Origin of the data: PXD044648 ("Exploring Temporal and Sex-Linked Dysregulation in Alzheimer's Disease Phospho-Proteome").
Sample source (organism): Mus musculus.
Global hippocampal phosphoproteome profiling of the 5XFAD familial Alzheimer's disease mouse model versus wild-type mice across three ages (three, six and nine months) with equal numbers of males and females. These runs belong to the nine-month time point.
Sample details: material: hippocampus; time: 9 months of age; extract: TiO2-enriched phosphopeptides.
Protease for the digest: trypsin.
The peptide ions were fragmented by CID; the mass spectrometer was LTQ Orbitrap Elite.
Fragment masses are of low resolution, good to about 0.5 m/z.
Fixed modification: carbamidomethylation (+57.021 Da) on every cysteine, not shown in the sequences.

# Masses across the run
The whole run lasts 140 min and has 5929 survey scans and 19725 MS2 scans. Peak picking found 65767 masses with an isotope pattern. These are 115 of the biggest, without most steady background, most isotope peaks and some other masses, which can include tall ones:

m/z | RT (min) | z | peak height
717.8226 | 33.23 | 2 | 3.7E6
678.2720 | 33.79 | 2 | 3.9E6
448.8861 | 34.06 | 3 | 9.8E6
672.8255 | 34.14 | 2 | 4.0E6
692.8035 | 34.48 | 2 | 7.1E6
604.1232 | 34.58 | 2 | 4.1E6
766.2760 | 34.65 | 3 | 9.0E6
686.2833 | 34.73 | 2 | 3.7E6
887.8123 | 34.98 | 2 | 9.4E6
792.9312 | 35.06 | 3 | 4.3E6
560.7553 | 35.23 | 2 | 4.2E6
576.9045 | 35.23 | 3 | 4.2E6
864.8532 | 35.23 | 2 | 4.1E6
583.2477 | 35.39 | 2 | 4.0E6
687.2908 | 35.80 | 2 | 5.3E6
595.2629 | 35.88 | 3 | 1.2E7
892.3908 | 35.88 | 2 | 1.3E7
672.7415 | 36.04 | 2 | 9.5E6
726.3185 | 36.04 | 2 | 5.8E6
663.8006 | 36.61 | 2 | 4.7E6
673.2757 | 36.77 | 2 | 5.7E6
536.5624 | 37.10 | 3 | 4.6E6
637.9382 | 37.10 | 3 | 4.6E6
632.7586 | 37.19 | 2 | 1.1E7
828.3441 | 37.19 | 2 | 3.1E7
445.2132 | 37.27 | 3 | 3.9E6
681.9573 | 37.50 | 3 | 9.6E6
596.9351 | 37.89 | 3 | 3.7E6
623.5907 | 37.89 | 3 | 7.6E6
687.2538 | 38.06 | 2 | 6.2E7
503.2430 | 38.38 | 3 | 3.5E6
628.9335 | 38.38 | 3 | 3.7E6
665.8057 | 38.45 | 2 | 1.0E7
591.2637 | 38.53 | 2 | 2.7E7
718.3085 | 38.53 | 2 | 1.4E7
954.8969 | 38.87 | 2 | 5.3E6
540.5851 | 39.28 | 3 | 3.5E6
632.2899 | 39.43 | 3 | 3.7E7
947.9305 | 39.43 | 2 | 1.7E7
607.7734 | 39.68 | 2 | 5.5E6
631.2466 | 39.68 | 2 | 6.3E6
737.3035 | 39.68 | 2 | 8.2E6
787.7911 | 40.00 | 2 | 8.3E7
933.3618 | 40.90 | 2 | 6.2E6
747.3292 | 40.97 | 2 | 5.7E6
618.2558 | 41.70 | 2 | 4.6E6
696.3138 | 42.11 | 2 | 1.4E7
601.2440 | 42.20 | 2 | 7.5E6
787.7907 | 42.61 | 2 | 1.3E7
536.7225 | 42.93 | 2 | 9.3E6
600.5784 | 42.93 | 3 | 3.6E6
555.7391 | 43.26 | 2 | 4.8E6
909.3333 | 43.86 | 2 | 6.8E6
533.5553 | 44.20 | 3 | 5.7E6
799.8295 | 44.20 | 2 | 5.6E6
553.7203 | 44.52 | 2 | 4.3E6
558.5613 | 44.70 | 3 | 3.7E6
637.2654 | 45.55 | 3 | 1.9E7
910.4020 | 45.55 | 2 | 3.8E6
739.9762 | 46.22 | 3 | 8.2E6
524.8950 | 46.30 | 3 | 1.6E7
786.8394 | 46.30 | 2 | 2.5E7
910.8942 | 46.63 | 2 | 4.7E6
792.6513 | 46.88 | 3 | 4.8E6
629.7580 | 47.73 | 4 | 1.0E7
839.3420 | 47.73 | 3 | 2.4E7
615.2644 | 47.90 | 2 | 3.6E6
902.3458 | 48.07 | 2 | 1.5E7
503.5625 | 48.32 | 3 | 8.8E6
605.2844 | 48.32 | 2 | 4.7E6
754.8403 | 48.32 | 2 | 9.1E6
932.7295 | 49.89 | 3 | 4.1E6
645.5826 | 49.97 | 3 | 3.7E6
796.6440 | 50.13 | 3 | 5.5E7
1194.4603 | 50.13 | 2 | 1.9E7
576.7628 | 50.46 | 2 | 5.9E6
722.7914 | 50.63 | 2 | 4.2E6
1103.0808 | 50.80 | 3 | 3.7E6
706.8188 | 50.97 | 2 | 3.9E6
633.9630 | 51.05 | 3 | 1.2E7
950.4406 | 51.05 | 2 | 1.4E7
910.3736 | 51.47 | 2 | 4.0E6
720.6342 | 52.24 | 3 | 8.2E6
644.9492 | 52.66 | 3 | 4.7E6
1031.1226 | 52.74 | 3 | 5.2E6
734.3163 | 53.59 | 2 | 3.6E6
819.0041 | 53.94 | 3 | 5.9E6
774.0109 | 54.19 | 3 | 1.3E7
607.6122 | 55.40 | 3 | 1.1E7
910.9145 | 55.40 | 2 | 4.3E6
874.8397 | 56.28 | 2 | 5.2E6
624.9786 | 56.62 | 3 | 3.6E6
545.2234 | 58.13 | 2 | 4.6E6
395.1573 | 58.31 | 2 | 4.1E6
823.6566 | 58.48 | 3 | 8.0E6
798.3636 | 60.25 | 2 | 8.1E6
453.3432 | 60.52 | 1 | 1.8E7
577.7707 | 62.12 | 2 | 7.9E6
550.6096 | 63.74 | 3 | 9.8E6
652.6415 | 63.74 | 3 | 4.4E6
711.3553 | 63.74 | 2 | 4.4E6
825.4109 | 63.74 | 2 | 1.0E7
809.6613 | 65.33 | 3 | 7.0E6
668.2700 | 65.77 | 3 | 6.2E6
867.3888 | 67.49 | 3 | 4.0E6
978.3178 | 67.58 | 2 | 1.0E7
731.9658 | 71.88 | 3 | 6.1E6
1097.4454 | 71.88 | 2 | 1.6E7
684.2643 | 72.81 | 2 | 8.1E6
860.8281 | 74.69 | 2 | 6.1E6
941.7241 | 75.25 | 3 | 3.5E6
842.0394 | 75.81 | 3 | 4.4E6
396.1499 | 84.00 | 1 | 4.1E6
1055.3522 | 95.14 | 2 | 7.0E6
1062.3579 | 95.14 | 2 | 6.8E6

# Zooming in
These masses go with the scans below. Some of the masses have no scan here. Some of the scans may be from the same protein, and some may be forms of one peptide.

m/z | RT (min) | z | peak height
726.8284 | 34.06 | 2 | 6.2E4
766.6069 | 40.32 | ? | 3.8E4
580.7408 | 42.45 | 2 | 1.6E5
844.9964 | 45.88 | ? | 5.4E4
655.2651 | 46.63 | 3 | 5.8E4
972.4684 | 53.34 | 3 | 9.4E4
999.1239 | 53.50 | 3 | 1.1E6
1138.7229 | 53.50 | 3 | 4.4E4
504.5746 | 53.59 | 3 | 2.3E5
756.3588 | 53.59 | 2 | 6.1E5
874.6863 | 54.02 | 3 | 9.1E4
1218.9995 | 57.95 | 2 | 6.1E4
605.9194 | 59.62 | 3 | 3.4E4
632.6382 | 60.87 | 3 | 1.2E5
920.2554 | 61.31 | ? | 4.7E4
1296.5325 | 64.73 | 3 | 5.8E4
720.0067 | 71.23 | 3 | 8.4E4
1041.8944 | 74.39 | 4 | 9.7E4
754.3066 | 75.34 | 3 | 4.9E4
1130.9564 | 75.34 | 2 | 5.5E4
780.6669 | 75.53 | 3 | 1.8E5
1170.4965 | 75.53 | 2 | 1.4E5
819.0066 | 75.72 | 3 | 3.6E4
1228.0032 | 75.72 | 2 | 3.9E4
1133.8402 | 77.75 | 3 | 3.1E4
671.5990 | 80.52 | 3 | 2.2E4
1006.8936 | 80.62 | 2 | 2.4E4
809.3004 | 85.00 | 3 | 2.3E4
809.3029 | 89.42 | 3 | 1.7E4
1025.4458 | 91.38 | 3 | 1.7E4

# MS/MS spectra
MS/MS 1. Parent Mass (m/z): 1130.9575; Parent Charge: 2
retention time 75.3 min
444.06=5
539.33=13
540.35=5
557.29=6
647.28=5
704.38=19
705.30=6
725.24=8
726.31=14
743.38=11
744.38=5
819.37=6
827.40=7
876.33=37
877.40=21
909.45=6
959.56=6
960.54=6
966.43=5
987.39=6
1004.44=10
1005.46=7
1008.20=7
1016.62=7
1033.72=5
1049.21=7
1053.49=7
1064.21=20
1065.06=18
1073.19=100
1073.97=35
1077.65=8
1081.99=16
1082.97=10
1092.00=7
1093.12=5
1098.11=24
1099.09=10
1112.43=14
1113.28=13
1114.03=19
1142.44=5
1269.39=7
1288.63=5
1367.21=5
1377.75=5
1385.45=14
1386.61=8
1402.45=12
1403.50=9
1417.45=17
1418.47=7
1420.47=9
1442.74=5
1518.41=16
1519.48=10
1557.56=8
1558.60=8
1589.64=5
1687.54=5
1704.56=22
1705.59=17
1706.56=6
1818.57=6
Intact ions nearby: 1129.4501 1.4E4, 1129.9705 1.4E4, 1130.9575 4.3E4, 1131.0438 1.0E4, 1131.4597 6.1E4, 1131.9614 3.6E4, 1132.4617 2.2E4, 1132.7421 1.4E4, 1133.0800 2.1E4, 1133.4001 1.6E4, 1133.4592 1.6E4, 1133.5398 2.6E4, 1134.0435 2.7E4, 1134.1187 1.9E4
Fragment assignments: y5+ 647.28 | y6+ +G 704.38 | y7+ +D 819.37 | y8+ +G 876.33 | y9+ +Q 1004.44 | y12+ +S(+79.97)DM 1417.45 | y13+ +T 1518.41 | y14+ +W 1704.56 | y15++ +L 909.45 | y17++ +LT 1016.62 | y18++ +N 1073.19 | b4+ 444.06 | b5+ +L 557.29 | b6+ +W 743.38 | b11+ 1385.45 | b13+ +GD 1557.56 | y9-NH3+ 987.39 | y13-H3PO4+ 1420.47 | y14-NH3+ 1687.54 | b5-H2O+ 539.33 | b6-H2O+ 725.24 | b6-NH3+ 726.31 | b7-NH3+ 827.40 | parent-H3PO4++ 1081.99 | y6+ iso1 705.30 | b6+ iso1 744.38 | y8+ iso1 877.40 | y9+ iso1 1005.46 | b11+ iso1 1386.61 | y12+ iso1 1418.47 | y13+ iso1 1519.48 | b13+ iso1 1558.60 | y14+ iso1 1705.59
Hits:
1. DNLTLWTS(+79.97)DMQGDGEEQNK | 0.98
From: 14-3-3 protein epsilon (Ywhae, P62259)

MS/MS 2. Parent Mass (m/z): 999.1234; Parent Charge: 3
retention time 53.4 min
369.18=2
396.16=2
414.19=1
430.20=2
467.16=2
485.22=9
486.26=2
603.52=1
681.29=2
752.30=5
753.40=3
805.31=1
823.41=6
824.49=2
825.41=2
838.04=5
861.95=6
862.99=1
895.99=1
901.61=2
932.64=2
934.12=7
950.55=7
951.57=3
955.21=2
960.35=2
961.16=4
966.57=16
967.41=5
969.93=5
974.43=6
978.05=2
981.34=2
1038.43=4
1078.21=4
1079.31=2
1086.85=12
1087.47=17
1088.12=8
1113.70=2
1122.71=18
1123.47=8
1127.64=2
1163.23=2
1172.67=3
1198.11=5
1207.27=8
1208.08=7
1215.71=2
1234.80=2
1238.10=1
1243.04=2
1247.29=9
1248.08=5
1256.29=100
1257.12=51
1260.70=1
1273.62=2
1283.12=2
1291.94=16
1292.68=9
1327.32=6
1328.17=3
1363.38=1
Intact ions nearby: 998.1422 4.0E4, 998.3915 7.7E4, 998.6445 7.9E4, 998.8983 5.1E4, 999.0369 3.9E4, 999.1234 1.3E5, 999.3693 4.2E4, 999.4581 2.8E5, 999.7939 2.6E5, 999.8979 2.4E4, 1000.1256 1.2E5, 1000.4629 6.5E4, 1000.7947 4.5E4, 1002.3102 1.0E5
Fragment assignments: y16++ 861.95 | y21++ 1087.47 | y22++ +A 1122.71 | y25++ +PAV 1256.29 | y26++ +A 1291.94 | y27++ +A 1327.32 | b6+ 485.22 | b9+ +PAV 752.30 | b10+ +A 823.41 | b15+ 1273.62 | y25-H2O++ 1247.29 | b5-H2O+ 396.16 | b6-H2O+ 467.16 | b14-H2O+ 1127.64 | b27-H3PO4++ 1234.80 | y25-H3PO4++ or y24++ 1207.27 | b6+ iso1 486.26 | b10+ iso1 824.49
Hits:
1. AEAAAAPAVAPGPAQPGHVS(+79.97)PTPATTS(+79.97)PGEK | 0.65
2. AEAAAAPAVAPGPAQPGHVS(+79.97)PTPAT(+79.97)TSPGEK | 0.10
3. AEAAAAPAVAPGPAQPGHVS(+79.97)PTPATT(+79.97)SPGEK | 0.10
4. AEAAAAPAVAPGPAQPGHVSPT(+79.97)PATTS(+79.97)PGEK | 0.05
The site of the modification is ambiguous.
From: Numb-like protein (Numbl, O08919)

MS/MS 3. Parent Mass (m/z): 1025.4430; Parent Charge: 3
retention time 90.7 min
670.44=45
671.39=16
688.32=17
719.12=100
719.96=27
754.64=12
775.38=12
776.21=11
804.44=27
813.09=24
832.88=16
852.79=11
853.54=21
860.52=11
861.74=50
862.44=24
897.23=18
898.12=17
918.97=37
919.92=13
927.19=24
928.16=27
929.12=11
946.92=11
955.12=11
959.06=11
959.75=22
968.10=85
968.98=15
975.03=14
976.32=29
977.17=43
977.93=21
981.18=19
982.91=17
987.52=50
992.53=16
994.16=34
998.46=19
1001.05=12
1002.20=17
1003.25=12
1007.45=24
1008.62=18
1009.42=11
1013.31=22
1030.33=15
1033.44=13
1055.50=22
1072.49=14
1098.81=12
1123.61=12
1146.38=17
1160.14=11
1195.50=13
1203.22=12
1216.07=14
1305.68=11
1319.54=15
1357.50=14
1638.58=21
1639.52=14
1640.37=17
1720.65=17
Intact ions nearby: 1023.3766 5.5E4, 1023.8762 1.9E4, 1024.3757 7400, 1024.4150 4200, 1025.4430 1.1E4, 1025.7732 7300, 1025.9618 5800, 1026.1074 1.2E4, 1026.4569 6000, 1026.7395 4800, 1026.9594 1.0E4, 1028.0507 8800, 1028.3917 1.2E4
Fragment assignments: y6+ 670.44 | y13++ 719.12 | y14++ +I 775.38 | y15++ +N 832.88 | b13+ 1638.58 | b16++ +PSL 968.10 | b19++ +NNQ 1146.38 | b20++ +L 1203.22 | b17-H3PO4++ 976.32 | b18-H3PO4++ 1033.44 | y6+ iso1 671.39 | b13+ iso1 1639.52
Hits:
1. CYDS(+79.97)PPSS(+79.97)PEMNIPSLNNQLPVDAIR | 0.40
2. CYDS(+79.97)PPS(+79.97)SPEMNIPSLNNQLPVDAIR | 0.10
3. CYDSPPS(+79.97)S(+79.97)PEMNIPSLNNQLPVDAIR | 0.05
The site of the modification is ambiguous.
From: Protein PALS2 (Pals2, Q9JLB0), if the peptide is right

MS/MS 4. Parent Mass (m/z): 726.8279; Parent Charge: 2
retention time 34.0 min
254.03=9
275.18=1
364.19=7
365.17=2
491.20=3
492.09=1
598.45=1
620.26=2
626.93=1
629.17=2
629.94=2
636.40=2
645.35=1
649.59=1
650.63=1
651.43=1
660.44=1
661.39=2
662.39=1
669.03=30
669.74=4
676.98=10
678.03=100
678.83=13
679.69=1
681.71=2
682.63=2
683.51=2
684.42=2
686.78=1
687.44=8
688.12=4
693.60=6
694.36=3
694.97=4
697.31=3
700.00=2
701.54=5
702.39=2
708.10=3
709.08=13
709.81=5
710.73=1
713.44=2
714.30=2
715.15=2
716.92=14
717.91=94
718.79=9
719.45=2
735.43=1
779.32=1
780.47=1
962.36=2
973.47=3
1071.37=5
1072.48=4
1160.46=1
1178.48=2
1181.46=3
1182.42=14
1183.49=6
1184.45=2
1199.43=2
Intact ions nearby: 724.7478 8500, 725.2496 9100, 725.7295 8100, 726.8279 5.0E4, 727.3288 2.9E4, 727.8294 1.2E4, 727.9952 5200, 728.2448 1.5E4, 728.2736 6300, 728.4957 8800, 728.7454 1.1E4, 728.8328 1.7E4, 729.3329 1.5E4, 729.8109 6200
Fragment assignments: no ion series assigned
Hits: unknown

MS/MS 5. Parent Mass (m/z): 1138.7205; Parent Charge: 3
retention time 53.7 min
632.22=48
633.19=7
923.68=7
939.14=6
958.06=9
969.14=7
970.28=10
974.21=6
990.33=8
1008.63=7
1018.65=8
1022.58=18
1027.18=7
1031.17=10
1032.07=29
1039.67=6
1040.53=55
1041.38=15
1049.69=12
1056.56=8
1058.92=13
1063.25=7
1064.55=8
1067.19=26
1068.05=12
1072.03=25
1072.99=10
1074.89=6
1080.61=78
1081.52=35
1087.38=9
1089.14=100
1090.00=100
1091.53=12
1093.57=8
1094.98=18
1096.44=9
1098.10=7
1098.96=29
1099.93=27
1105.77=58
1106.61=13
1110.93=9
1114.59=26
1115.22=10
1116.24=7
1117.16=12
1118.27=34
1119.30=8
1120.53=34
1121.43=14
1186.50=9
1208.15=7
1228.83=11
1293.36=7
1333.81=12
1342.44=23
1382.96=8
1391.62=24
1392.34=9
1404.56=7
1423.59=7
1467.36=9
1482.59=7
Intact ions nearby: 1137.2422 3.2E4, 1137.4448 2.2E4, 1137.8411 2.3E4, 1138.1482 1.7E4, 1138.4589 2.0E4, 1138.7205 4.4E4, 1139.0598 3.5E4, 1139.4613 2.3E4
Fragment assignments: y6+ 632.22 | y10+ 990.33 | y18++ 1049.69 | y19++ +E 1114.59 | y21++ +EV 1228.83 | y25++ 1423.59 | y26++ +S 1467.36 | b10+ 1087.38 | b11+ +V 1186.50 | b13+ +ES(+79.97) 1482.59 | b24++ 1391.62 | b17-H3PO4++ 970.28 | b19-H3PO4++ 1098.96 | b24-H3PO4++ 1342.44 | parent-H3PO4+++ 1105.77 | y6+ iso1 633.19
Hits:
1. AMDYSSSSEEVES(+79.97)S(+79.97)EEEEEEGDGEPSEGSR via the M+1 peak | 0.65
From: Misshapen-like kinase 1 (Mink1, Q9JM52), if the peptide is right

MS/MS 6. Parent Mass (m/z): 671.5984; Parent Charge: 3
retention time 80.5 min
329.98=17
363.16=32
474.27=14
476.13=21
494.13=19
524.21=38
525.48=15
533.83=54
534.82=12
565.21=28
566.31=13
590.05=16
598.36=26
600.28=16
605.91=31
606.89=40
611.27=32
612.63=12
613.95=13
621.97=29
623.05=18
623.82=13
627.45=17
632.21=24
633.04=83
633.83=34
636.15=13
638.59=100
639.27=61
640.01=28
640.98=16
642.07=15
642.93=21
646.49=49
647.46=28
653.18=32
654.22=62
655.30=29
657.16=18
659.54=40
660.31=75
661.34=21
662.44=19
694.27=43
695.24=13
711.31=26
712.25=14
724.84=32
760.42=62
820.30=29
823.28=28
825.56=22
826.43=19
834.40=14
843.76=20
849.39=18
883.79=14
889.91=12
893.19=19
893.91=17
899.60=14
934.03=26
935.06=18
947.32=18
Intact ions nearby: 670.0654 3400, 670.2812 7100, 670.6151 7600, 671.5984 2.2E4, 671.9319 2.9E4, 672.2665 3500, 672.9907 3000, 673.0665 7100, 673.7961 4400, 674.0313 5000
Fragment assignments: y3+ +DTK 363.16 | y4+ +M 494.13 | y5+ +A 565.21 | y6+ +E 694.27 | y7+ +E 823.28 | y9++ +DQ 533.83 | y11++ +VL 640.01 | b8+ 947.32 | b8++ 474.27 | b11++ +DQE 660.31 | b12++ +E 724.84 | b13++ +A 760.42 | b16++ +MDT 934.03 | b11-H3PO4++ 611.27 | b13-H3PO4++ 711.31 | y8++ or y4-H2O+ 476.13 | b15-H3PO4++ or b7+ 834.40 | parent-H3PO4+++ 639.27 | y5+ iso1 566.31 | y6+ iso1 695.24
Hits:
1. SEALS(+79.97)S(+79.97)VLDQEEAMDTK | 0.35
2. S(+79.97)EALS(+79.97)SVLDQEEAMDTK | 0.35
3. S(+79.97)EALSS(+79.97)VLDQEEAMDTK | 0.30
The site of the modification is ambiguous.
From: TP53-binding protein 1 (Tp53bp1, P70399)

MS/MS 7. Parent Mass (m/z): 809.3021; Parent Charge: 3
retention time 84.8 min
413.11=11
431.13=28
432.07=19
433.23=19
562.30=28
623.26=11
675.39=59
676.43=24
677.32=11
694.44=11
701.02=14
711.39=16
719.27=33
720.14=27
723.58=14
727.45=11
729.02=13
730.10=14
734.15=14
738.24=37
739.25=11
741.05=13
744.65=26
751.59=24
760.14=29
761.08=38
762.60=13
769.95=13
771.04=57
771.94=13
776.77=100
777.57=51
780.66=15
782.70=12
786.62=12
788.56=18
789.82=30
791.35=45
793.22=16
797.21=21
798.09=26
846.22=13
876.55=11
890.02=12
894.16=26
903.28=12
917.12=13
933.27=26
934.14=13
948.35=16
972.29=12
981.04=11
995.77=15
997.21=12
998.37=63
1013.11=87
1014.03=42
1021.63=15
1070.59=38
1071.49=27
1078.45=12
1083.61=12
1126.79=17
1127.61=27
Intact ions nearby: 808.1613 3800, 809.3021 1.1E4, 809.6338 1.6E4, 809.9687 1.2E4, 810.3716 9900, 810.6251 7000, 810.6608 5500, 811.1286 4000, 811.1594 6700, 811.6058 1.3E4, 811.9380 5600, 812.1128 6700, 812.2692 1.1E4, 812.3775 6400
Fragment assignments: y4+ 562.30 | y5+ +L 675.39 | y17++ 1070.59 | b14++ 876.55 | y17-H3PO4++ 1021.63 | b13-H3PO4++ 771.04 | b16-H3PO4++ 948.35 | y6+ or y13-H3PO4++ 788.56 | y16++ or b17-H3PO4++ 1013.11 | y18++ or b18++ 1126.79 | parent-H3PO4+++ 776.77 | y5+ iso1 676.43
Hits:
1. (+42.01)-MLDPSS(+79.97)SEEES(+79.97)DEILEEER | 0.20
2. (+42.01)-MLDPS(+79.97)SSEEES(+79.97)DEILEEER | 0.20
3. (+42.01)-MLDPSSS(+79.97)EEES(+79.97)DEILEEER | 0.15
4. (+42.01)-MLDPS(+79.97)S(+79.97)SEEESDEILEEER | 0.15
The site of the modification is ambiguous.
From: Calcium-dependent secretion activator 1 (Cadps, Q80TJ1), if the peptide is right

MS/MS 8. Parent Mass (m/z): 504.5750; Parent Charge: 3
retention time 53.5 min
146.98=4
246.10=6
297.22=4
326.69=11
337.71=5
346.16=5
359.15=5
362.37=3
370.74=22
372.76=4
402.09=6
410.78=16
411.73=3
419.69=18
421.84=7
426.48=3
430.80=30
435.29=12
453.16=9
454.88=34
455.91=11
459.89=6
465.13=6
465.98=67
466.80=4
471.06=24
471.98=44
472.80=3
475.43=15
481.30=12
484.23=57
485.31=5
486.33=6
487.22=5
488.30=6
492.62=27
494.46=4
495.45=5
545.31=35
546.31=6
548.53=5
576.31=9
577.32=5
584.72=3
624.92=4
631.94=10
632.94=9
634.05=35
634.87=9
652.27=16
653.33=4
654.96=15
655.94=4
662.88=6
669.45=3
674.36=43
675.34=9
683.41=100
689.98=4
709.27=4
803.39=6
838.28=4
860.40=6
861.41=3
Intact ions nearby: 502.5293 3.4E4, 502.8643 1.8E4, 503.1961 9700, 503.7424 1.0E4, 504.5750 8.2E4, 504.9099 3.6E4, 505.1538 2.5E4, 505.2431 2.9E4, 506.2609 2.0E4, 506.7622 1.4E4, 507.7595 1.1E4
Fragment assignments: y1+ +K 146.98 | y2+ +V 246.10 | y3+ +L 359.15 | y4+ +E 488.30 | y5+ +G 545.31 | y6+ +E 674.36 | y6++ 337.71 | y7+ +E 803.39 | y8+ +G 860.40 | y8++ 430.80 | y9++ +T 481.30 | b5+ 652.27 | b5++ 326.69 | b6+ +G 709.27 | b7+ +E 838.28 | b7++ 419.69 | b8++ +E 484.23 | b11++ +GEL 634.05 | b12++ +V 683.41 | b4-H3PO4+ 453.16 | b7-H3PO4++ 370.74 | b7-H2O++ 410.78 | b8-H3PO4++ 435.29 | b8-H2O++ 475.43 | b11-H3PO4++ 584.72 | parent-H3PO4+++ 471.98 | y5+ iso1 546.31 | b5+ iso1 653.33 | y6+ iso1 675.34 | y8+ iso1 861.41
Hits:
1. RNS(+79.97)LTGEEGELVK | 0.95
From: Sphingosine-1-phosphate phosphatase 1 (Sgpp1, Q9JI99)

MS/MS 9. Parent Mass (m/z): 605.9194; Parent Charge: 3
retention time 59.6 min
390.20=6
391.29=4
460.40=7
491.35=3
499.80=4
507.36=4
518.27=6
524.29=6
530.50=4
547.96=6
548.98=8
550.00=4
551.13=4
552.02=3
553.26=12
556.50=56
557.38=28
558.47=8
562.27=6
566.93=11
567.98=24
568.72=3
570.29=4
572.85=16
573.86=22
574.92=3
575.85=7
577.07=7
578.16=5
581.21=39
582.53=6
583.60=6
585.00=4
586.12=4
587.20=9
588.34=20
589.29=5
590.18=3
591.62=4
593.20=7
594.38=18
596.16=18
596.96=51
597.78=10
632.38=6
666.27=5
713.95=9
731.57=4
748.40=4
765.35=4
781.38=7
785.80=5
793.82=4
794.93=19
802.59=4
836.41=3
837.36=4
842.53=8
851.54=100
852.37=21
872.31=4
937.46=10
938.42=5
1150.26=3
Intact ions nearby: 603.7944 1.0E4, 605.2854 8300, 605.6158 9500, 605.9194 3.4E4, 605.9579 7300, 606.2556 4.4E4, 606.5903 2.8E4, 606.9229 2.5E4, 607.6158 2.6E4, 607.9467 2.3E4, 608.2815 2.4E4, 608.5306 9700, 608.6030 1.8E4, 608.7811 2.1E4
Fragment assignments: y4+ 390.20 | y5+ +Y 553.26 | y6+ +L 666.27 | y7+ +D 781.38 | y9++ +Y(+79.97)Y 594.38 | y14++ 851.54 | b7+ 872.31 | b9+ +YD 1150.26 | b11++ +LY 713.95 | b9-H2O++ 566.93
Hits:
1. IQNTGDY(+79.97)YDLYGGEK | 0.45
2. IQNT(+79.97)GDYYDLYGGEK | 0.40
3. IQNTGDYY(+79.97)DLYGGEK | 0.15
The site of the modification is ambiguous.
From: Tyrosine-protein phosphatase non-receptor type 11 (Ptpn11, P35235)

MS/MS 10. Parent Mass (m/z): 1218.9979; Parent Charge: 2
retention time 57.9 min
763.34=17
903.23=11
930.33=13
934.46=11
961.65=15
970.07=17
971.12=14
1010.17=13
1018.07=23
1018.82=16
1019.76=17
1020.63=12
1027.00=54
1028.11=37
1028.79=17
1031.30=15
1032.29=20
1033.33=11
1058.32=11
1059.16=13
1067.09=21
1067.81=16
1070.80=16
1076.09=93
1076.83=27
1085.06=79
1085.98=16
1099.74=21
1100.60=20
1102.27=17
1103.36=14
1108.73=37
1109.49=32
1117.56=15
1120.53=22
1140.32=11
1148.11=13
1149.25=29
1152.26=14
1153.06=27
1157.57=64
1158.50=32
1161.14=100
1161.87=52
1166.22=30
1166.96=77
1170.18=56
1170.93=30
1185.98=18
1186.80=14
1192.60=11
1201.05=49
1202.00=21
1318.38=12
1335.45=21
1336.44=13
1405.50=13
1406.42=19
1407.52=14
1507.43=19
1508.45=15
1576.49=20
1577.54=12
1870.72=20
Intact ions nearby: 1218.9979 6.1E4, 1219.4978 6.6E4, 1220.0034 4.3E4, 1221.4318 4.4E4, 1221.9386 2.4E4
Fragment assignments: no ion series assigned
Hits: no reliable match

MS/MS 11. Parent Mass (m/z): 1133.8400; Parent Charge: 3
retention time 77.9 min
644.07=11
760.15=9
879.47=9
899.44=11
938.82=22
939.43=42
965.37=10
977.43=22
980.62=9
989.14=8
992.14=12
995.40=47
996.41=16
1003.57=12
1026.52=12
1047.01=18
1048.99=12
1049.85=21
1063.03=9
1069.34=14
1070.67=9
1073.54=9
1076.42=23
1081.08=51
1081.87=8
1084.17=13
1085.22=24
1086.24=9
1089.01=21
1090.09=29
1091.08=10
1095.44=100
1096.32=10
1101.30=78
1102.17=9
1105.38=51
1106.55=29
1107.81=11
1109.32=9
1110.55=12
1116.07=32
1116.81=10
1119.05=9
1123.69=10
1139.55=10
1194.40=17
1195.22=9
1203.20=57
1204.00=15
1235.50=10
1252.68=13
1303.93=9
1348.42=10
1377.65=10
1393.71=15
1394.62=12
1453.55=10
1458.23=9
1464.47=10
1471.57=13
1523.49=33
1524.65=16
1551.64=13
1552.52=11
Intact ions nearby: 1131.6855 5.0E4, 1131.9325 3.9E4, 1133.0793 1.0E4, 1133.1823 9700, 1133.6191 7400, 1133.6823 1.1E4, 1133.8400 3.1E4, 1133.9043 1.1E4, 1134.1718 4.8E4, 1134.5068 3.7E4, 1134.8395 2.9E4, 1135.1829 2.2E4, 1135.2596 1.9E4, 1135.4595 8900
Fragment assignments: y8+ 939.43 | y12+ 1464.47 | y13+ +S 1551.64 | y16++ +PEV 938.82 | y17++ +E 1003.57 | y18++ +S 1047.01 | y21++ +QPS 1203.20 | y22++ +V 1252.68 | y25++ +GPQ 1393.71 | y26++ +E 1458.23 | b9+ 995.40 | b14+ 1523.49 | y13-H3PO4+ 1453.55 | b9-H2O+ 977.43 | b10-H2O+ 1105.38 | y20-H3PO4++ or y19++ 1090.09 | y11+ or b13-NH3+ 1377.65 | parent-H3PO4+++ 1101.30 | b9+ iso1 996.41 | b10-H2O+ iso1 1106.55 | b14+ iso1 1524.65 | y13+ iso1 1552.52
Hits:
1. ELLEEGPQVQPSSEPEVSST(+79.97)QEDLFDQSSK | 0.35
2. ELLEEGPQVQPSSEPEVSS(+79.97)TQEDLFDQSSK | 0.25
3. ELLEEGPQVQPSSEPEVS(+79.97)STQEDLFDQSSK | 0.15
4. ELLEEGPQVQPSSEPEVSSTQEDLFDQS(+79.97)SK | 0.05
The site of the modification is ambiguous.
From: TP53-binding protein 1 (Tp53bp1, P70399), if the peptide is right

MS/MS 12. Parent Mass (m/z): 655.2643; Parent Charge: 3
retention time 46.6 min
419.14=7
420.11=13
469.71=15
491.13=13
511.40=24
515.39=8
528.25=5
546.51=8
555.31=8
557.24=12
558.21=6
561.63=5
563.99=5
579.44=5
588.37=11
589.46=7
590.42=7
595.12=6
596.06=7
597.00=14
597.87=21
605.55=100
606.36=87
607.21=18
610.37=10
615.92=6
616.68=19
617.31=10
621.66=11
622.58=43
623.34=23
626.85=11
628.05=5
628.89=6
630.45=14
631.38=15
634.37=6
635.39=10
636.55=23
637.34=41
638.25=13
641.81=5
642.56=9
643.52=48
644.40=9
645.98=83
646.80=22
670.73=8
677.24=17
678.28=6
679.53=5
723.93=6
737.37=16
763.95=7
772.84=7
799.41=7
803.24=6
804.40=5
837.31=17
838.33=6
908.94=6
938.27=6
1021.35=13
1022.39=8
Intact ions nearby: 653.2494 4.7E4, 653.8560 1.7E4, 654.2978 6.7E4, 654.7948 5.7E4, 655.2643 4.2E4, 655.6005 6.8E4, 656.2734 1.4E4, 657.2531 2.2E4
Fragment assignments: y4+ 420.11 | y5+ +A 491.13 | y7+ +AD 677.24 | y8+ +C 837.31 | y9++ +T 469.71 | y15++ 799.41 | b13++ 737.37 | b14++ +A 772.84 | b10-H3PO4++ 515.39 | b11-H3PO4++ 595.12 | b11-H2O++ 635.39 | b14-H3PO4++ 723.93 | parent-H3PO4+++ 622.58 | y7+ iso1 678.28 | y8+ iso1 838.33
Hits:
1. AKS(+79.97)PSSDSWTCADASTGR | 0.60
2. AKSPSSDS(+79.97)WTCADASTGR | 0.15
3. AKSPS(+79.97)SDSWTCADASTGR | 0.05
4. AKSPSS(+79.97)DSWTCADASTGR | 0.05
The site of the modification is ambiguous.
From: ADP-ribosylation factor GTPase-activating protein 1 (Arfgap1, Q9EPJ9)

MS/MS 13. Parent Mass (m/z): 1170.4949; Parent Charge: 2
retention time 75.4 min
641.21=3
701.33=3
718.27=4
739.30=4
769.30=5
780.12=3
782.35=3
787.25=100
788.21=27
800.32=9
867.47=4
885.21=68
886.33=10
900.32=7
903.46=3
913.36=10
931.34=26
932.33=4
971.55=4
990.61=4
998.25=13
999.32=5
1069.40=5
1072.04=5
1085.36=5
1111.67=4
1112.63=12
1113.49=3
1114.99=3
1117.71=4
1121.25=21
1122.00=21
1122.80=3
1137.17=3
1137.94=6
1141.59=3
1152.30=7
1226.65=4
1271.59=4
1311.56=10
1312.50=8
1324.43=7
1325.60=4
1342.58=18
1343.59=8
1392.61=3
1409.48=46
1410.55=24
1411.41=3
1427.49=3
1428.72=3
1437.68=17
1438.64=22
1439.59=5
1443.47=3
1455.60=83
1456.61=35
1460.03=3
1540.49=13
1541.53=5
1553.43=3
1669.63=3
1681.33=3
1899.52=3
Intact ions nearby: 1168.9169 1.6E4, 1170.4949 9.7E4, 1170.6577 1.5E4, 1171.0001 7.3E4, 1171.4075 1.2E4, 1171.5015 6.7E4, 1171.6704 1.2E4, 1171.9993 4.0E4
Fragment assignments: y7+ 885.21 | y8+ +L 998.25 | y9+ +A 1069.40 | y12+ +PEN 1409.48 | y13+ +M 1540.49 | y14+ +E 1669.63 | b7+ 800.32 | b8+ +M 931.34 | b11+ +PEN 1271.59 | b12+ +A 1342.58 | b13+ +L 1455.60 | y7-H3PO4+ 787.25 | y8-H3PO4+ 900.32 | y10-H3PO4+ 1085.36 | y12-H3PO4+ 1311.56 | y19-H3PO4++ 1072.04 | b7-H2O+ 782.35 | b8-H2O+ 913.36 | b13-H2O+ 1437.68 | b13-NH3+ 1438.64 | a8+ 903.46 | y7+ iso1 886.33 | b8+ iso1 932.33 | y8+ iso1 999.32 | b12+ iso1 1343.59 | y12+ iso1 1410.55 | b13-NH3+ iso1 1439.59 | b13+ iso1 1456.61 | y13+ iso1 1541.53
Hits:
1. VDIITEEMPENALPS(+79.97)DEDDK | 0.99
From: AP-3 complex subunit delta-1 (Ap3d1, O54774)

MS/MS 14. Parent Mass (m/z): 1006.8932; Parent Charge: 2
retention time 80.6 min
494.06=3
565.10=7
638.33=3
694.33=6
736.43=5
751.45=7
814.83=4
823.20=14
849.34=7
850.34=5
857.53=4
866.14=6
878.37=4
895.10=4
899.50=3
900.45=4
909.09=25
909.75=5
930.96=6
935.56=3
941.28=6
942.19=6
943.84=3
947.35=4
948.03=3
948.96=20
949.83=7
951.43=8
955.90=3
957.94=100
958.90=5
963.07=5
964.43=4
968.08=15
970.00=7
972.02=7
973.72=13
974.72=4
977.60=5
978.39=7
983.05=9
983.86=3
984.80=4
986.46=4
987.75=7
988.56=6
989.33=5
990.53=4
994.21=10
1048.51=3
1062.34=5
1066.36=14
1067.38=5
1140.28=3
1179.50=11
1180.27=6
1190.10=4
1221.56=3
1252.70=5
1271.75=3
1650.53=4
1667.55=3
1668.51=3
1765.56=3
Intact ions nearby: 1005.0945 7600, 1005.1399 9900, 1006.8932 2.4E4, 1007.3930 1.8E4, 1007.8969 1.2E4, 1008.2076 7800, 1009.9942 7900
Fragment assignments: y4+ 494.06 | y5+ +A 565.10 | y6+ +E 694.33 | y7+ +E 823.20 | y8+ +Q 951.43 | y9+ +D 1066.36 | y10+ +L 1179.50 | b8+ 947.35 | b9+ +D 1062.34 | b14+ 1650.53 | b15+ +D 1765.56 | y9-H2O+ 1048.51 | b7-H3PO4+ 736.43 | b8-H3PO4+ 849.34 | b9-H3PO4+ 964.43 | b11-H3PO4+ 1221.56 | b15-H3PO4+ 1667.55 | parent-H3PO4++ 957.94 | y9+ iso1 1067.38 | b15-H3PO4+ iso1 1668.51
Hits:
1. SEALS(+79.97)S(+79.97)VLDQEEAMDTK | 0.45
2. S(+79.97)EALSS(+79.97)VLDQEEAMDTK | 0.35
3. S(+79.97)EALS(+79.97)SVLDQEEAMDTK | 0.20
The site of the modification is ambiguous.
From: TP53-binding protein 1 (Tp53bp1, P70399)

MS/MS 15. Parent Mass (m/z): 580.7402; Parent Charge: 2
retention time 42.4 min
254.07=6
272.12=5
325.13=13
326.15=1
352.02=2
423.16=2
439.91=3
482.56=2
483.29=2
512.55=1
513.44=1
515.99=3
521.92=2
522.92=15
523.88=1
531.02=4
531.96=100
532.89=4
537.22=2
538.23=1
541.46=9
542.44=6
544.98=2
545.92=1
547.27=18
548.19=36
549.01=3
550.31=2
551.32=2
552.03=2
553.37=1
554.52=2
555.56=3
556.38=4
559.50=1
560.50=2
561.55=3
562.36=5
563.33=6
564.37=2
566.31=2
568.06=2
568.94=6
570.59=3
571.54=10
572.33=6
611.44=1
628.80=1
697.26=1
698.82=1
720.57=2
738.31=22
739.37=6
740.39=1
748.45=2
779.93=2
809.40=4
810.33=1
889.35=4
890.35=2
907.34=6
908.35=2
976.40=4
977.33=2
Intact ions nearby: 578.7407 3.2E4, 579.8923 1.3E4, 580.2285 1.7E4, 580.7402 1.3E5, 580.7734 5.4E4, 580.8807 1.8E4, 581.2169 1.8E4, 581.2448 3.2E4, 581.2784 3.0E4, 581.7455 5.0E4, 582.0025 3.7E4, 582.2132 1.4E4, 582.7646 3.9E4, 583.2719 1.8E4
Fragment assignments: y6+ 738.31 | y7+ +A 809.40 | y8+ +S(+79.97) 976.40 | b4+ 423.16 | y8-H3PO4++ 439.91 | b3-H3PO4+ 254.07 | b4-H3PO4+ 325.13 | parent-H3PO4++ 531.96 | parent-H2O++ 571.54 | y6+ iso1 739.37 | y7+ iso1 810.33 | y8+ iso1 977.33
Hits:
1. AIS(+79.97)APTS(+79.97)PTR | 0.80
2. AIS(+79.97)APTSPT(+79.97)R | 0.10
3. AIS(+79.97)APT(+79.97)SPTR | 0.05
The site of the modification is ambiguous.
From: Mitochondrial dynamics protein MID51 (Mief1, Q8BGV8)

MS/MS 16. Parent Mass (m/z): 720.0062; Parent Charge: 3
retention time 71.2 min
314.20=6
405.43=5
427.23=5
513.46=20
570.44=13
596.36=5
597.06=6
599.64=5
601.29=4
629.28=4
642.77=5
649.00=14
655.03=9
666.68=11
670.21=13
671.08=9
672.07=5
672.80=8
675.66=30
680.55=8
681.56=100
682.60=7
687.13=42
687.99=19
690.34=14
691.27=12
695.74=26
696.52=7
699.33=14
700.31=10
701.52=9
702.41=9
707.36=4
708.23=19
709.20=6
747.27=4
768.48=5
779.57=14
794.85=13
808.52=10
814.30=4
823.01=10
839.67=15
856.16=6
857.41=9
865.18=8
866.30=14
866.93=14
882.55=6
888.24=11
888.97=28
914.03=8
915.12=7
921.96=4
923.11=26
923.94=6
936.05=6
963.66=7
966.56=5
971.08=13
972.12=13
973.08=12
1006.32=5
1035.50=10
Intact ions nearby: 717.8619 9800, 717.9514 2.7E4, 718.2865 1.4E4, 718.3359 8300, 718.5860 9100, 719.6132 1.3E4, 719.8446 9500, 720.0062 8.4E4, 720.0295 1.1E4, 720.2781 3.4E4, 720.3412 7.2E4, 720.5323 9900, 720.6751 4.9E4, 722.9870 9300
Fragment assignments: y6+ 570.44 | y7+ +E 699.33 | y10++ +PTQ 513.46 | y11++ +S(+79.97) 597.06 | y13++ +PT 695.74 | y14++ +S(+79.97) 779.57 | y15++ +S 823.01 | y16++ +S 866.30 | y17++ +L 923.11 | b3+ +TLV 314.20 | b4+ +L 427.23 | b6+ +SS 601.29 | b7+ +S(+79.97) 768.48 | b9+ +PT 966.56 | b12++ +S(+79.97)PT 666.68 | b18++ 971.08 | b10-H3PO4+ 1035.50 | b13-H3PO4++ 681.56 | b18-H3PO4++ 921.96 | b14++ or b15-H3PO4++ 794.85
Hits:
1. TLVLSSS(+79.97)PTS(+79.97)PTQEPLAAAK | 0.80
2. TLVLS(+79.97)SSPTS(+79.97)PTQEPLAAAK | 0.05
The site of the modification is ambiguous.
From: Rab-3A-interacting protein (Rab3ip, Q68EF0)

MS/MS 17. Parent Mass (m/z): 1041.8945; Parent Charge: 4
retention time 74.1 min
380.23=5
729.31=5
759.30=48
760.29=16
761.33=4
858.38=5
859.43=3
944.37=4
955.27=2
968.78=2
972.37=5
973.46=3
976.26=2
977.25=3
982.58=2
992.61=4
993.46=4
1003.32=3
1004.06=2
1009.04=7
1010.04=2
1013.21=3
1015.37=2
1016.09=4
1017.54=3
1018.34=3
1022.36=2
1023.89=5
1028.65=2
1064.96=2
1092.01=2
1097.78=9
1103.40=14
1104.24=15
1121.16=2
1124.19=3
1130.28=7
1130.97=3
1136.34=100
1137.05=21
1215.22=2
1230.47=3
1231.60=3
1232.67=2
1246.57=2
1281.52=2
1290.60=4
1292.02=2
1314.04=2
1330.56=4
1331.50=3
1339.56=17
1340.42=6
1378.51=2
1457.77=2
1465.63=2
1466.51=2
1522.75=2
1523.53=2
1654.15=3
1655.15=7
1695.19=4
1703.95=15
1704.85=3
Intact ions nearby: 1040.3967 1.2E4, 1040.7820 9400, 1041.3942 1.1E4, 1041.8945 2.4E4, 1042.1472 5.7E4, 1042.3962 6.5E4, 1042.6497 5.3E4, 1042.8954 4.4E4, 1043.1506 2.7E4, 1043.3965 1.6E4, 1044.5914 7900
Fragment assignments: y7+ 759.30 | y7++ 380.23 | y8+ +V 858.38 | y9+ +N 972.37 | y10+ +M 1103.40 | b7+ 944.37 | b22++ 1339.56 | b28++ 1654.15 | b29++ +V 1703.95 | y21-H3PO4++ 1097.78 | b8-H3PO4+ 1013.21 | b22-H3PO4++ 1290.60 | y7+ iso1 760.29 | y8+ iso1 859.43 | y9+ iso1 973.46
Hits:
1. EETEYEYS(+79.97)GSEEEDDS(+79.97)HGEEGEPSSIMNVPGESTLR | 0.20
2. EETEYEYSGS(+79.97)EEEDDS(+79.97)HGEEGEPSSIMNVPGESTLR | 0.20
3. EETEYEYS(+79.97)GS(+79.97)EEEDDSHGEEGEPSSIMNVPGESTLR | 0.15
The site of the modification is ambiguous.
From: Misshapen-like kinase 1 (Mink1, Q9JM52), if the peptide is right

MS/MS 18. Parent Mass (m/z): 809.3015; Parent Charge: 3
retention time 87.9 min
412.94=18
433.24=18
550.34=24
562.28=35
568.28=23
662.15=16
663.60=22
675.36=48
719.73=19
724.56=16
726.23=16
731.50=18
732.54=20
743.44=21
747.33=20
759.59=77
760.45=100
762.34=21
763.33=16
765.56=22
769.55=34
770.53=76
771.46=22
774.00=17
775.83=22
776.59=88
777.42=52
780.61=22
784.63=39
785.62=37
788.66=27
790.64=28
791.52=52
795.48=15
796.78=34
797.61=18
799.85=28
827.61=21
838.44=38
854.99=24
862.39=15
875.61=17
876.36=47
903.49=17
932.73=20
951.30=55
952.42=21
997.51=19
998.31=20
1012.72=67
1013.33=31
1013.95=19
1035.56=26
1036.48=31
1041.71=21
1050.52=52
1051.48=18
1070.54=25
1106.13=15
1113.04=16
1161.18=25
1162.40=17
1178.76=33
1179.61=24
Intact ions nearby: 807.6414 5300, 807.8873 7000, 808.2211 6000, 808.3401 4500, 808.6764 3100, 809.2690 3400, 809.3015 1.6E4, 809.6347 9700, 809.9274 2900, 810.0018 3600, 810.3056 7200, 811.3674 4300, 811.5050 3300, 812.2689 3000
Fragment assignments: y3+ +EER 433.24 | y4+ +E 562.28 | y5+ +L 675.36 | y17++ 1070.54 | b14++ 876.36 | b16++ +LE 997.51 | b5-H2O+ 568.28 | b8-H2O+ 951.30 | b14-H3PO4++ 827.61 | y6+ or y13-H3PO4++ 788.66 | y16++ or b17-H3PO4++ 1012.72 | parent-H3PO4+++ 776.59 | b8-H2O+ iso1 952.42
Hits:
1. (+42.01)-MLDPSS(+79.97)SEEES(+79.97)DEILEEER | 0.20
2. (+42.01)-MLDPS(+79.97)S(+79.97)SEEESDEILEEER | 0.15
3. (+42.01)-MLDPSS(+79.97)S(+79.97)EEESDEILEEER | 0.15
4. (+42.01)-MLDPS(+79.97)SS(+79.97)EEESDEILEEER | 0.15
The site of the modification is ambiguous.
From: Calcium-dependent secretion activator 1 (Cadps, Q80TJ1), if the peptide is right

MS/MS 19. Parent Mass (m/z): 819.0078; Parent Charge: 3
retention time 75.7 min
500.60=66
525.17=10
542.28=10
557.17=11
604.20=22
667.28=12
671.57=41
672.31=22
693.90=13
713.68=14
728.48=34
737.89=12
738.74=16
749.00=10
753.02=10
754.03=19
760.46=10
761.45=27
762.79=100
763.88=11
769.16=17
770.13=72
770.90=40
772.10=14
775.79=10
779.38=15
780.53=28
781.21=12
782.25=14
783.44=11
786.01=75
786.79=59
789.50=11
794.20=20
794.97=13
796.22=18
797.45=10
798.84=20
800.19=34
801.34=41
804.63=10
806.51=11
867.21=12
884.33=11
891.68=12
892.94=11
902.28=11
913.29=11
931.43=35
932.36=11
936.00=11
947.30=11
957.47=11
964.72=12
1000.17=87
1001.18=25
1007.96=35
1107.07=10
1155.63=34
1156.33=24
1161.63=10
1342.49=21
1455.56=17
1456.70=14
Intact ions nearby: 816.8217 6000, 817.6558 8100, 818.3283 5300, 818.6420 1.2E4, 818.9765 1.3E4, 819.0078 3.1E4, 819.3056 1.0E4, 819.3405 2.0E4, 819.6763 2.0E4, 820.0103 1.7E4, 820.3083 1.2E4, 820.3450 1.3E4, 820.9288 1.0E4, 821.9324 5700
Against scan 13, the neutral mass is about 115.03 Da heavier. Shared peaks include that scan's b7+, b8+, b12+ and b13+. Shifted by that mass: scan 13's y7+ to 1000.17 (y8+ here).
Fragment assignments: y8+ 1000.17 | y8++ 500.60 | y9++ +L 557.17 | y13++ 762.79 | y15++ +EM 892.94 | y16++ +E 957.47 | y17++ +T 1007.96 | b5+ 542.28 | b7+ +EE 800.19 | b8+ +M 931.43 | b12+ 1342.49 | b12++ 671.57 | b13+ +L 1455.56 | b13++ 728.48 | b20++ 1161.63 | y5-NH3+ 604.20 | y8-H3PO4+ 902.28 | y14-H3PO4++ 779.38 | b7-H2O+ 782.25 | b8-H2O+ 913.29 | parent-H3PO4+++ 786.01 | b8+ iso1 932.36 | y8+ iso1 1001.18 | b13+ iso1 1456.70
Hits:
1. VDIITEEMPENALPS(+79.97)DEDDKD | 0.90
From: AP-3 complex subunit delta-1 (Ap3d1, O54774)

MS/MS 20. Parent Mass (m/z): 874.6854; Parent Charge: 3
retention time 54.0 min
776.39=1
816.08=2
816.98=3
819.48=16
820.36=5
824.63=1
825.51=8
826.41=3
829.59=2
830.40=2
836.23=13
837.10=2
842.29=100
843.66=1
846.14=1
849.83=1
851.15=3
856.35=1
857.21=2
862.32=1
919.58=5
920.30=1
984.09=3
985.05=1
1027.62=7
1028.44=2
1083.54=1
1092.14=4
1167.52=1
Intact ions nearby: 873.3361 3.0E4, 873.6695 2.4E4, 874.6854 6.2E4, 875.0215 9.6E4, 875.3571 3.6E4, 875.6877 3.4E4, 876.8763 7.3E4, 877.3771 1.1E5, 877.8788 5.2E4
Fragment assignments: y13++ 819.48 | y15++ +SI 919.58 | y16++ +E 984.09 | y17++ +S 1027.62 | y18++ +E 1092.14 | parent-H3PO4+++ 842.29
Hits:
1. S(+79.97)SGQESESIPEYTAEEEREDNR | 0.45
2. SS(+79.97)GQESESIPEYTAEEEREDNR | 0.40
The site of the modification is ambiguous.
From: Protein prune homolog 2 (Prune2, Q52KR3)

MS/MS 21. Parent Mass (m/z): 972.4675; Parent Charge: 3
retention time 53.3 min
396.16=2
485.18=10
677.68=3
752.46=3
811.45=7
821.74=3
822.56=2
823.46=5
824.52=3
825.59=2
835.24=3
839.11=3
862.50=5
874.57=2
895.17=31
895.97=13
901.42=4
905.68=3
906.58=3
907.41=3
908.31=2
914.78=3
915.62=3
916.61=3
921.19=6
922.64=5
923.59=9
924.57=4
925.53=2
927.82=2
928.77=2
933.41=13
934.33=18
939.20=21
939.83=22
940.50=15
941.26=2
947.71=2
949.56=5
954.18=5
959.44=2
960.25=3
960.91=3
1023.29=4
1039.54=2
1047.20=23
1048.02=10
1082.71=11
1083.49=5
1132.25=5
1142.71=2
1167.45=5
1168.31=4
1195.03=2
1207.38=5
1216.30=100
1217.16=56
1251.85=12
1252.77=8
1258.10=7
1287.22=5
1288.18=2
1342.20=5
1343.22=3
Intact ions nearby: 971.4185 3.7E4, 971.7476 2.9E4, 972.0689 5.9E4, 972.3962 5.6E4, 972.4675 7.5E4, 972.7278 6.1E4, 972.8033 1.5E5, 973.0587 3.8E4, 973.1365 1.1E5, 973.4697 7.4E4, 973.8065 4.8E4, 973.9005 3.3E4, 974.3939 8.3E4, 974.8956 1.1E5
Fragment assignments: y21++ 1047.20 | y22++ +A 1082.71 | y23++ +V 1132.25 | y25++ +PA 1216.30 | y26++ +A 1251.85 | y27++ +A 1287.22 | b6+ 485.18 | b9+ +PAV 752.46 | b10+ +A 823.46 | b5-H2O+ 396.16 | b12-H2O+ 959.44 | parent-H3PO4+++ 939.83 | b10+ iso1 824.52
Hits:
1. AEAAAAPAVAPGPAQPGHVSPTPATTS(+79.97)PGEK | 0.55
2. AEAAAAPAVAPGPAQPGHVS(+79.97)PTPATTSPGEK | 0.15
3. AEAAAAPAVAPGPAQPGHVSPT(+79.97)PATTSPGEK | 0.05
4. AEAAAAPAVAPGPAQPGHVSPTPATT(+79.97)SPGEK | 0.05
The site of the modification is ambiguous.
From: Numb-like protein (Numbl, O08919)

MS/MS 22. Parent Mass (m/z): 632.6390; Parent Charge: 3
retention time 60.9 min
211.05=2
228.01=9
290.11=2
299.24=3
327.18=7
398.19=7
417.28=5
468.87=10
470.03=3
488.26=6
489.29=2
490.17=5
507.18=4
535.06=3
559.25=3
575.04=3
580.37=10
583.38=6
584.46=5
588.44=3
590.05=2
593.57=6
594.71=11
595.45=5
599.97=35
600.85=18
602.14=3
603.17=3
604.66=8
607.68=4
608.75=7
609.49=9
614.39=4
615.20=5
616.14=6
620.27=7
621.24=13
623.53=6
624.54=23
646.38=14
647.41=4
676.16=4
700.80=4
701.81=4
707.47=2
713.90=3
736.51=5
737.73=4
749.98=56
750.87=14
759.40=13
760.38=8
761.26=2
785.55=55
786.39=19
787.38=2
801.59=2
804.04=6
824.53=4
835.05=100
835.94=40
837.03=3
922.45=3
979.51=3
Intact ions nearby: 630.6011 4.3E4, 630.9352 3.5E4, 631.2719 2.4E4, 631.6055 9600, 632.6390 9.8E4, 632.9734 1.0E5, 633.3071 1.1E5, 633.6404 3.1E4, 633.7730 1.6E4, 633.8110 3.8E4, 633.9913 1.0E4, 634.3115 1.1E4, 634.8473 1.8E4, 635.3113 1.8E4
Fragment assignments: y2+ +DR 290.11 | y8++ 468.87 | y13++ 749.98 | y14++ +A 785.55 | y15++ +V 835.05 | b2+ +VQ 228.01 | b3+ +V 327.18 | b4+ +A 398.19 | b15++ 804.04 | b2-NH3+ 211.05 | a3+ 299.24 | a6+ or y10++ 580.37 | parent-H3PO4+++ 599.97
Hits:
1. VQVAPLQGS(+79.97)PPLSHDDR | 0.85
2. VQVAPLQGSPPLS(+79.97)HDDR | 0.15
The site of the modification is ambiguous.
From: Tight junction protein 2 (Tjp2, Q9Z0U1)

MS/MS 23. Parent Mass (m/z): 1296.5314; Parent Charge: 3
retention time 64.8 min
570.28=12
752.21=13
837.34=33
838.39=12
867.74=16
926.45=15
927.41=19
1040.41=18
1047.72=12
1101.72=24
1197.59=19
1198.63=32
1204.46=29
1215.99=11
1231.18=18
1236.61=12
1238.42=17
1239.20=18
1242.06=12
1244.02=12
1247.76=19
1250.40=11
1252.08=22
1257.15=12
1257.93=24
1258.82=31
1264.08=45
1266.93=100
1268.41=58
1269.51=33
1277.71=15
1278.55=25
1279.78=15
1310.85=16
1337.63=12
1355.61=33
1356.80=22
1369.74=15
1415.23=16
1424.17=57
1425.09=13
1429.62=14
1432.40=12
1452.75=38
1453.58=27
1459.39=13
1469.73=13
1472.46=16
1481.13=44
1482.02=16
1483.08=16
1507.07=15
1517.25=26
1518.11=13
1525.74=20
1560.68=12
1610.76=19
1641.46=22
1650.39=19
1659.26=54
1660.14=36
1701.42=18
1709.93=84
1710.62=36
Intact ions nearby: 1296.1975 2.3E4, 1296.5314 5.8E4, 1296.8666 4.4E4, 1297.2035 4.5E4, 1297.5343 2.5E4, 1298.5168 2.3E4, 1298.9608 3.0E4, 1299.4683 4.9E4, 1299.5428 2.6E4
Fragment assignments: y9+ 837.34 | y18++ 927.41 | y26++ 1424.17 | y27++ +G 1452.75 | y28++ +G 1481.13 | y31++ +TSA 1610.76 | y32++ +P 1659.26 | y33++ +T 1709.93 | b5+ 570.28 | b9+ 926.45 | b11+ +GG 1040.41 | b13+ +PM 1268.41 | b28++ 1525.74 | b31++ +SSG 1641.46 | y26-H2O++ 1415.23 | b14-H3PO4+ 1337.63 | b23-H3PO4++ 1197.59 | b26-H3PO4++ 1355.61 | y9+ iso1 838.39 | b13+ iso1 1269.51
Hits:
1. EEPITPTSAGGPMS(+79.97)PQEDEAEEESDNELSSGTGDVSK via the M+1 peak | 0.40
2. EEPITPTSAGGPMSPQEDEAEEES(+79.97)DN(+0.98)ELSSGTGDVSK | 0.25
3. EEPITPTSAGGPMSPQEDEAEEES(+79.97)DNELSSGTGDVSK via the M+1 peak | 0.15
From: Rab GTPase-activating protein 1-like (Rabgap1l, A6H6A9), if the peptide is right

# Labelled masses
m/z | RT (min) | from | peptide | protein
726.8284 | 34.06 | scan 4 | unlabelled | -
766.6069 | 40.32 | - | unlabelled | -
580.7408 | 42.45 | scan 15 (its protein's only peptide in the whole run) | AIS(+79.97)APTS(+79.97)PTR (site uncertain) | Mief1 (rests on one peptide)
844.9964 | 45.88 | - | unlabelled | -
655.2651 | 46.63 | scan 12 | AKS(+79.97)PSSDSWTCADASTGR (site uncertain) | Arfgap1
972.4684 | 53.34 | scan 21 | AEAAAAPAVAPGPAQPGHVSPTPATTS(+79.97)PGEK (site uncertain) | Numbl
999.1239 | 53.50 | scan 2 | AEAAAAPAVAPGPAQPGHVS(+79.97)PTPATTS(+79.97)PGEK (site uncertain) | Numbl
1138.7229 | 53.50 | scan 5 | AMDYSSSSEEVES(+79.97)S(+79.97)EEEEEEGDGEPSEGSR via the M+1 peak (uncertain) | Mink1, if the peptide is right
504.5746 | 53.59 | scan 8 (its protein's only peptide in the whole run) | RNS(+79.97)LTGEEGELVK | Sgpp1 (rests on one peptide)
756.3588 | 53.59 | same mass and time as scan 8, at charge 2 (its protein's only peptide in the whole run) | RNS(+79.97)LTGEEGELVK | Sgpp1 (rests on one peptide)
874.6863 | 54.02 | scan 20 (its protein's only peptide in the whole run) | S(+79.97)SGQESESIPEYTAEEEREDNR (site uncertain) | Prune2 (rests on one peptide)
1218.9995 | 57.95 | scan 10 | unlabelled | -
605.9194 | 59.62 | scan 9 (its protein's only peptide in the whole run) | IQNTGDY(+79.97)YDLYGGEK (site uncertain) | Ptpn11 (rests on one peptide)
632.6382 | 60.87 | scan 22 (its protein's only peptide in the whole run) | VQVAPLQGS(+79.97)PPLSHDDR (site uncertain) | Tjp2 (rests on one peptide)
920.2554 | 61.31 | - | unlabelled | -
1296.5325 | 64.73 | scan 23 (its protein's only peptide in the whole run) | EEPITPTSAGGPMS(+79.97)PQEDEAEEESDNELSSGTGDVSK via the M+1 peak (only a guess) | Rabgap1l, if the peptide is right (rests on one peptide)
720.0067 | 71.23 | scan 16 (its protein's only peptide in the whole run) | TLVLSSS(+79.97)PTS(+79.97)PTQEPLAAAK (site uncertain) | Rab3ip (rests on one peptide)
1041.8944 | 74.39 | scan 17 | EETEYEYS(+79.97)GSEEEDDS(+79.97)HGEEGEPSSIMNVPGESTLR (only a guess) | Mink1, if the peptide is right
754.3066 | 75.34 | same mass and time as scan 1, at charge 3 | DNLTLWTS(+79.97)DMQGDGEEQNK | Ywhae
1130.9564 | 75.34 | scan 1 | DNLTLWTS(+79.97)DMQGDGEEQNK | Ywhae
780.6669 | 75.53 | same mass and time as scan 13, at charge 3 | VDIITEEMPENALPS(+79.97)DEDDK | Ap3d1
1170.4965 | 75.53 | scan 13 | VDIITEEMPENALPS(+79.97)DEDDK | Ap3d1
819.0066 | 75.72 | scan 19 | VDIITEEMPENALPS(+79.97)DEDDKD | Ap3d1
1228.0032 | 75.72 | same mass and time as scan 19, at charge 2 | VDIITEEMPENALPS(+79.97)DEDDKD | Ap3d1
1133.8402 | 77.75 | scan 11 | ELLEEGPQVQPSSEPEVSST(+79.97)QEDLFDQSSK (only a guess) | Tp53bp1, if the peptide is right
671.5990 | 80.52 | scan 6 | SEALS(+79.97)S(+79.97)VLDQEEAMDTK (site uncertain) | Tp53bp1
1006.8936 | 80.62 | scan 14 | SEALS(+79.97)S(+79.97)VLDQEEAMDTK (site uncertain) | Tp53bp1
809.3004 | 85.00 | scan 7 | (+42.01)-MLDPSS(+79.97)SEEES(+79.97)DEILEEER (only a guess) | Cadps, if the peptide is right
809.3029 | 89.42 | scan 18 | (+42.01)-MLDPSS(+79.97)SEEES(+79.97)DEILEEER (only a guess) | Cadps, if the peptide is right
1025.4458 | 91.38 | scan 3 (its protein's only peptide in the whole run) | CYDS(+79.97)PPSS(+79.97)PEMNIPSLNNQLPVDAIR (only a guess) | Pals2, if the peptide is right (rests on one peptide)

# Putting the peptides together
- Scans 13 and 19: 2 peptides of AP-3 complex subunit delta-1 (Ap3d1, O54774). These scans cover residues 770-790 of its 1199 residues.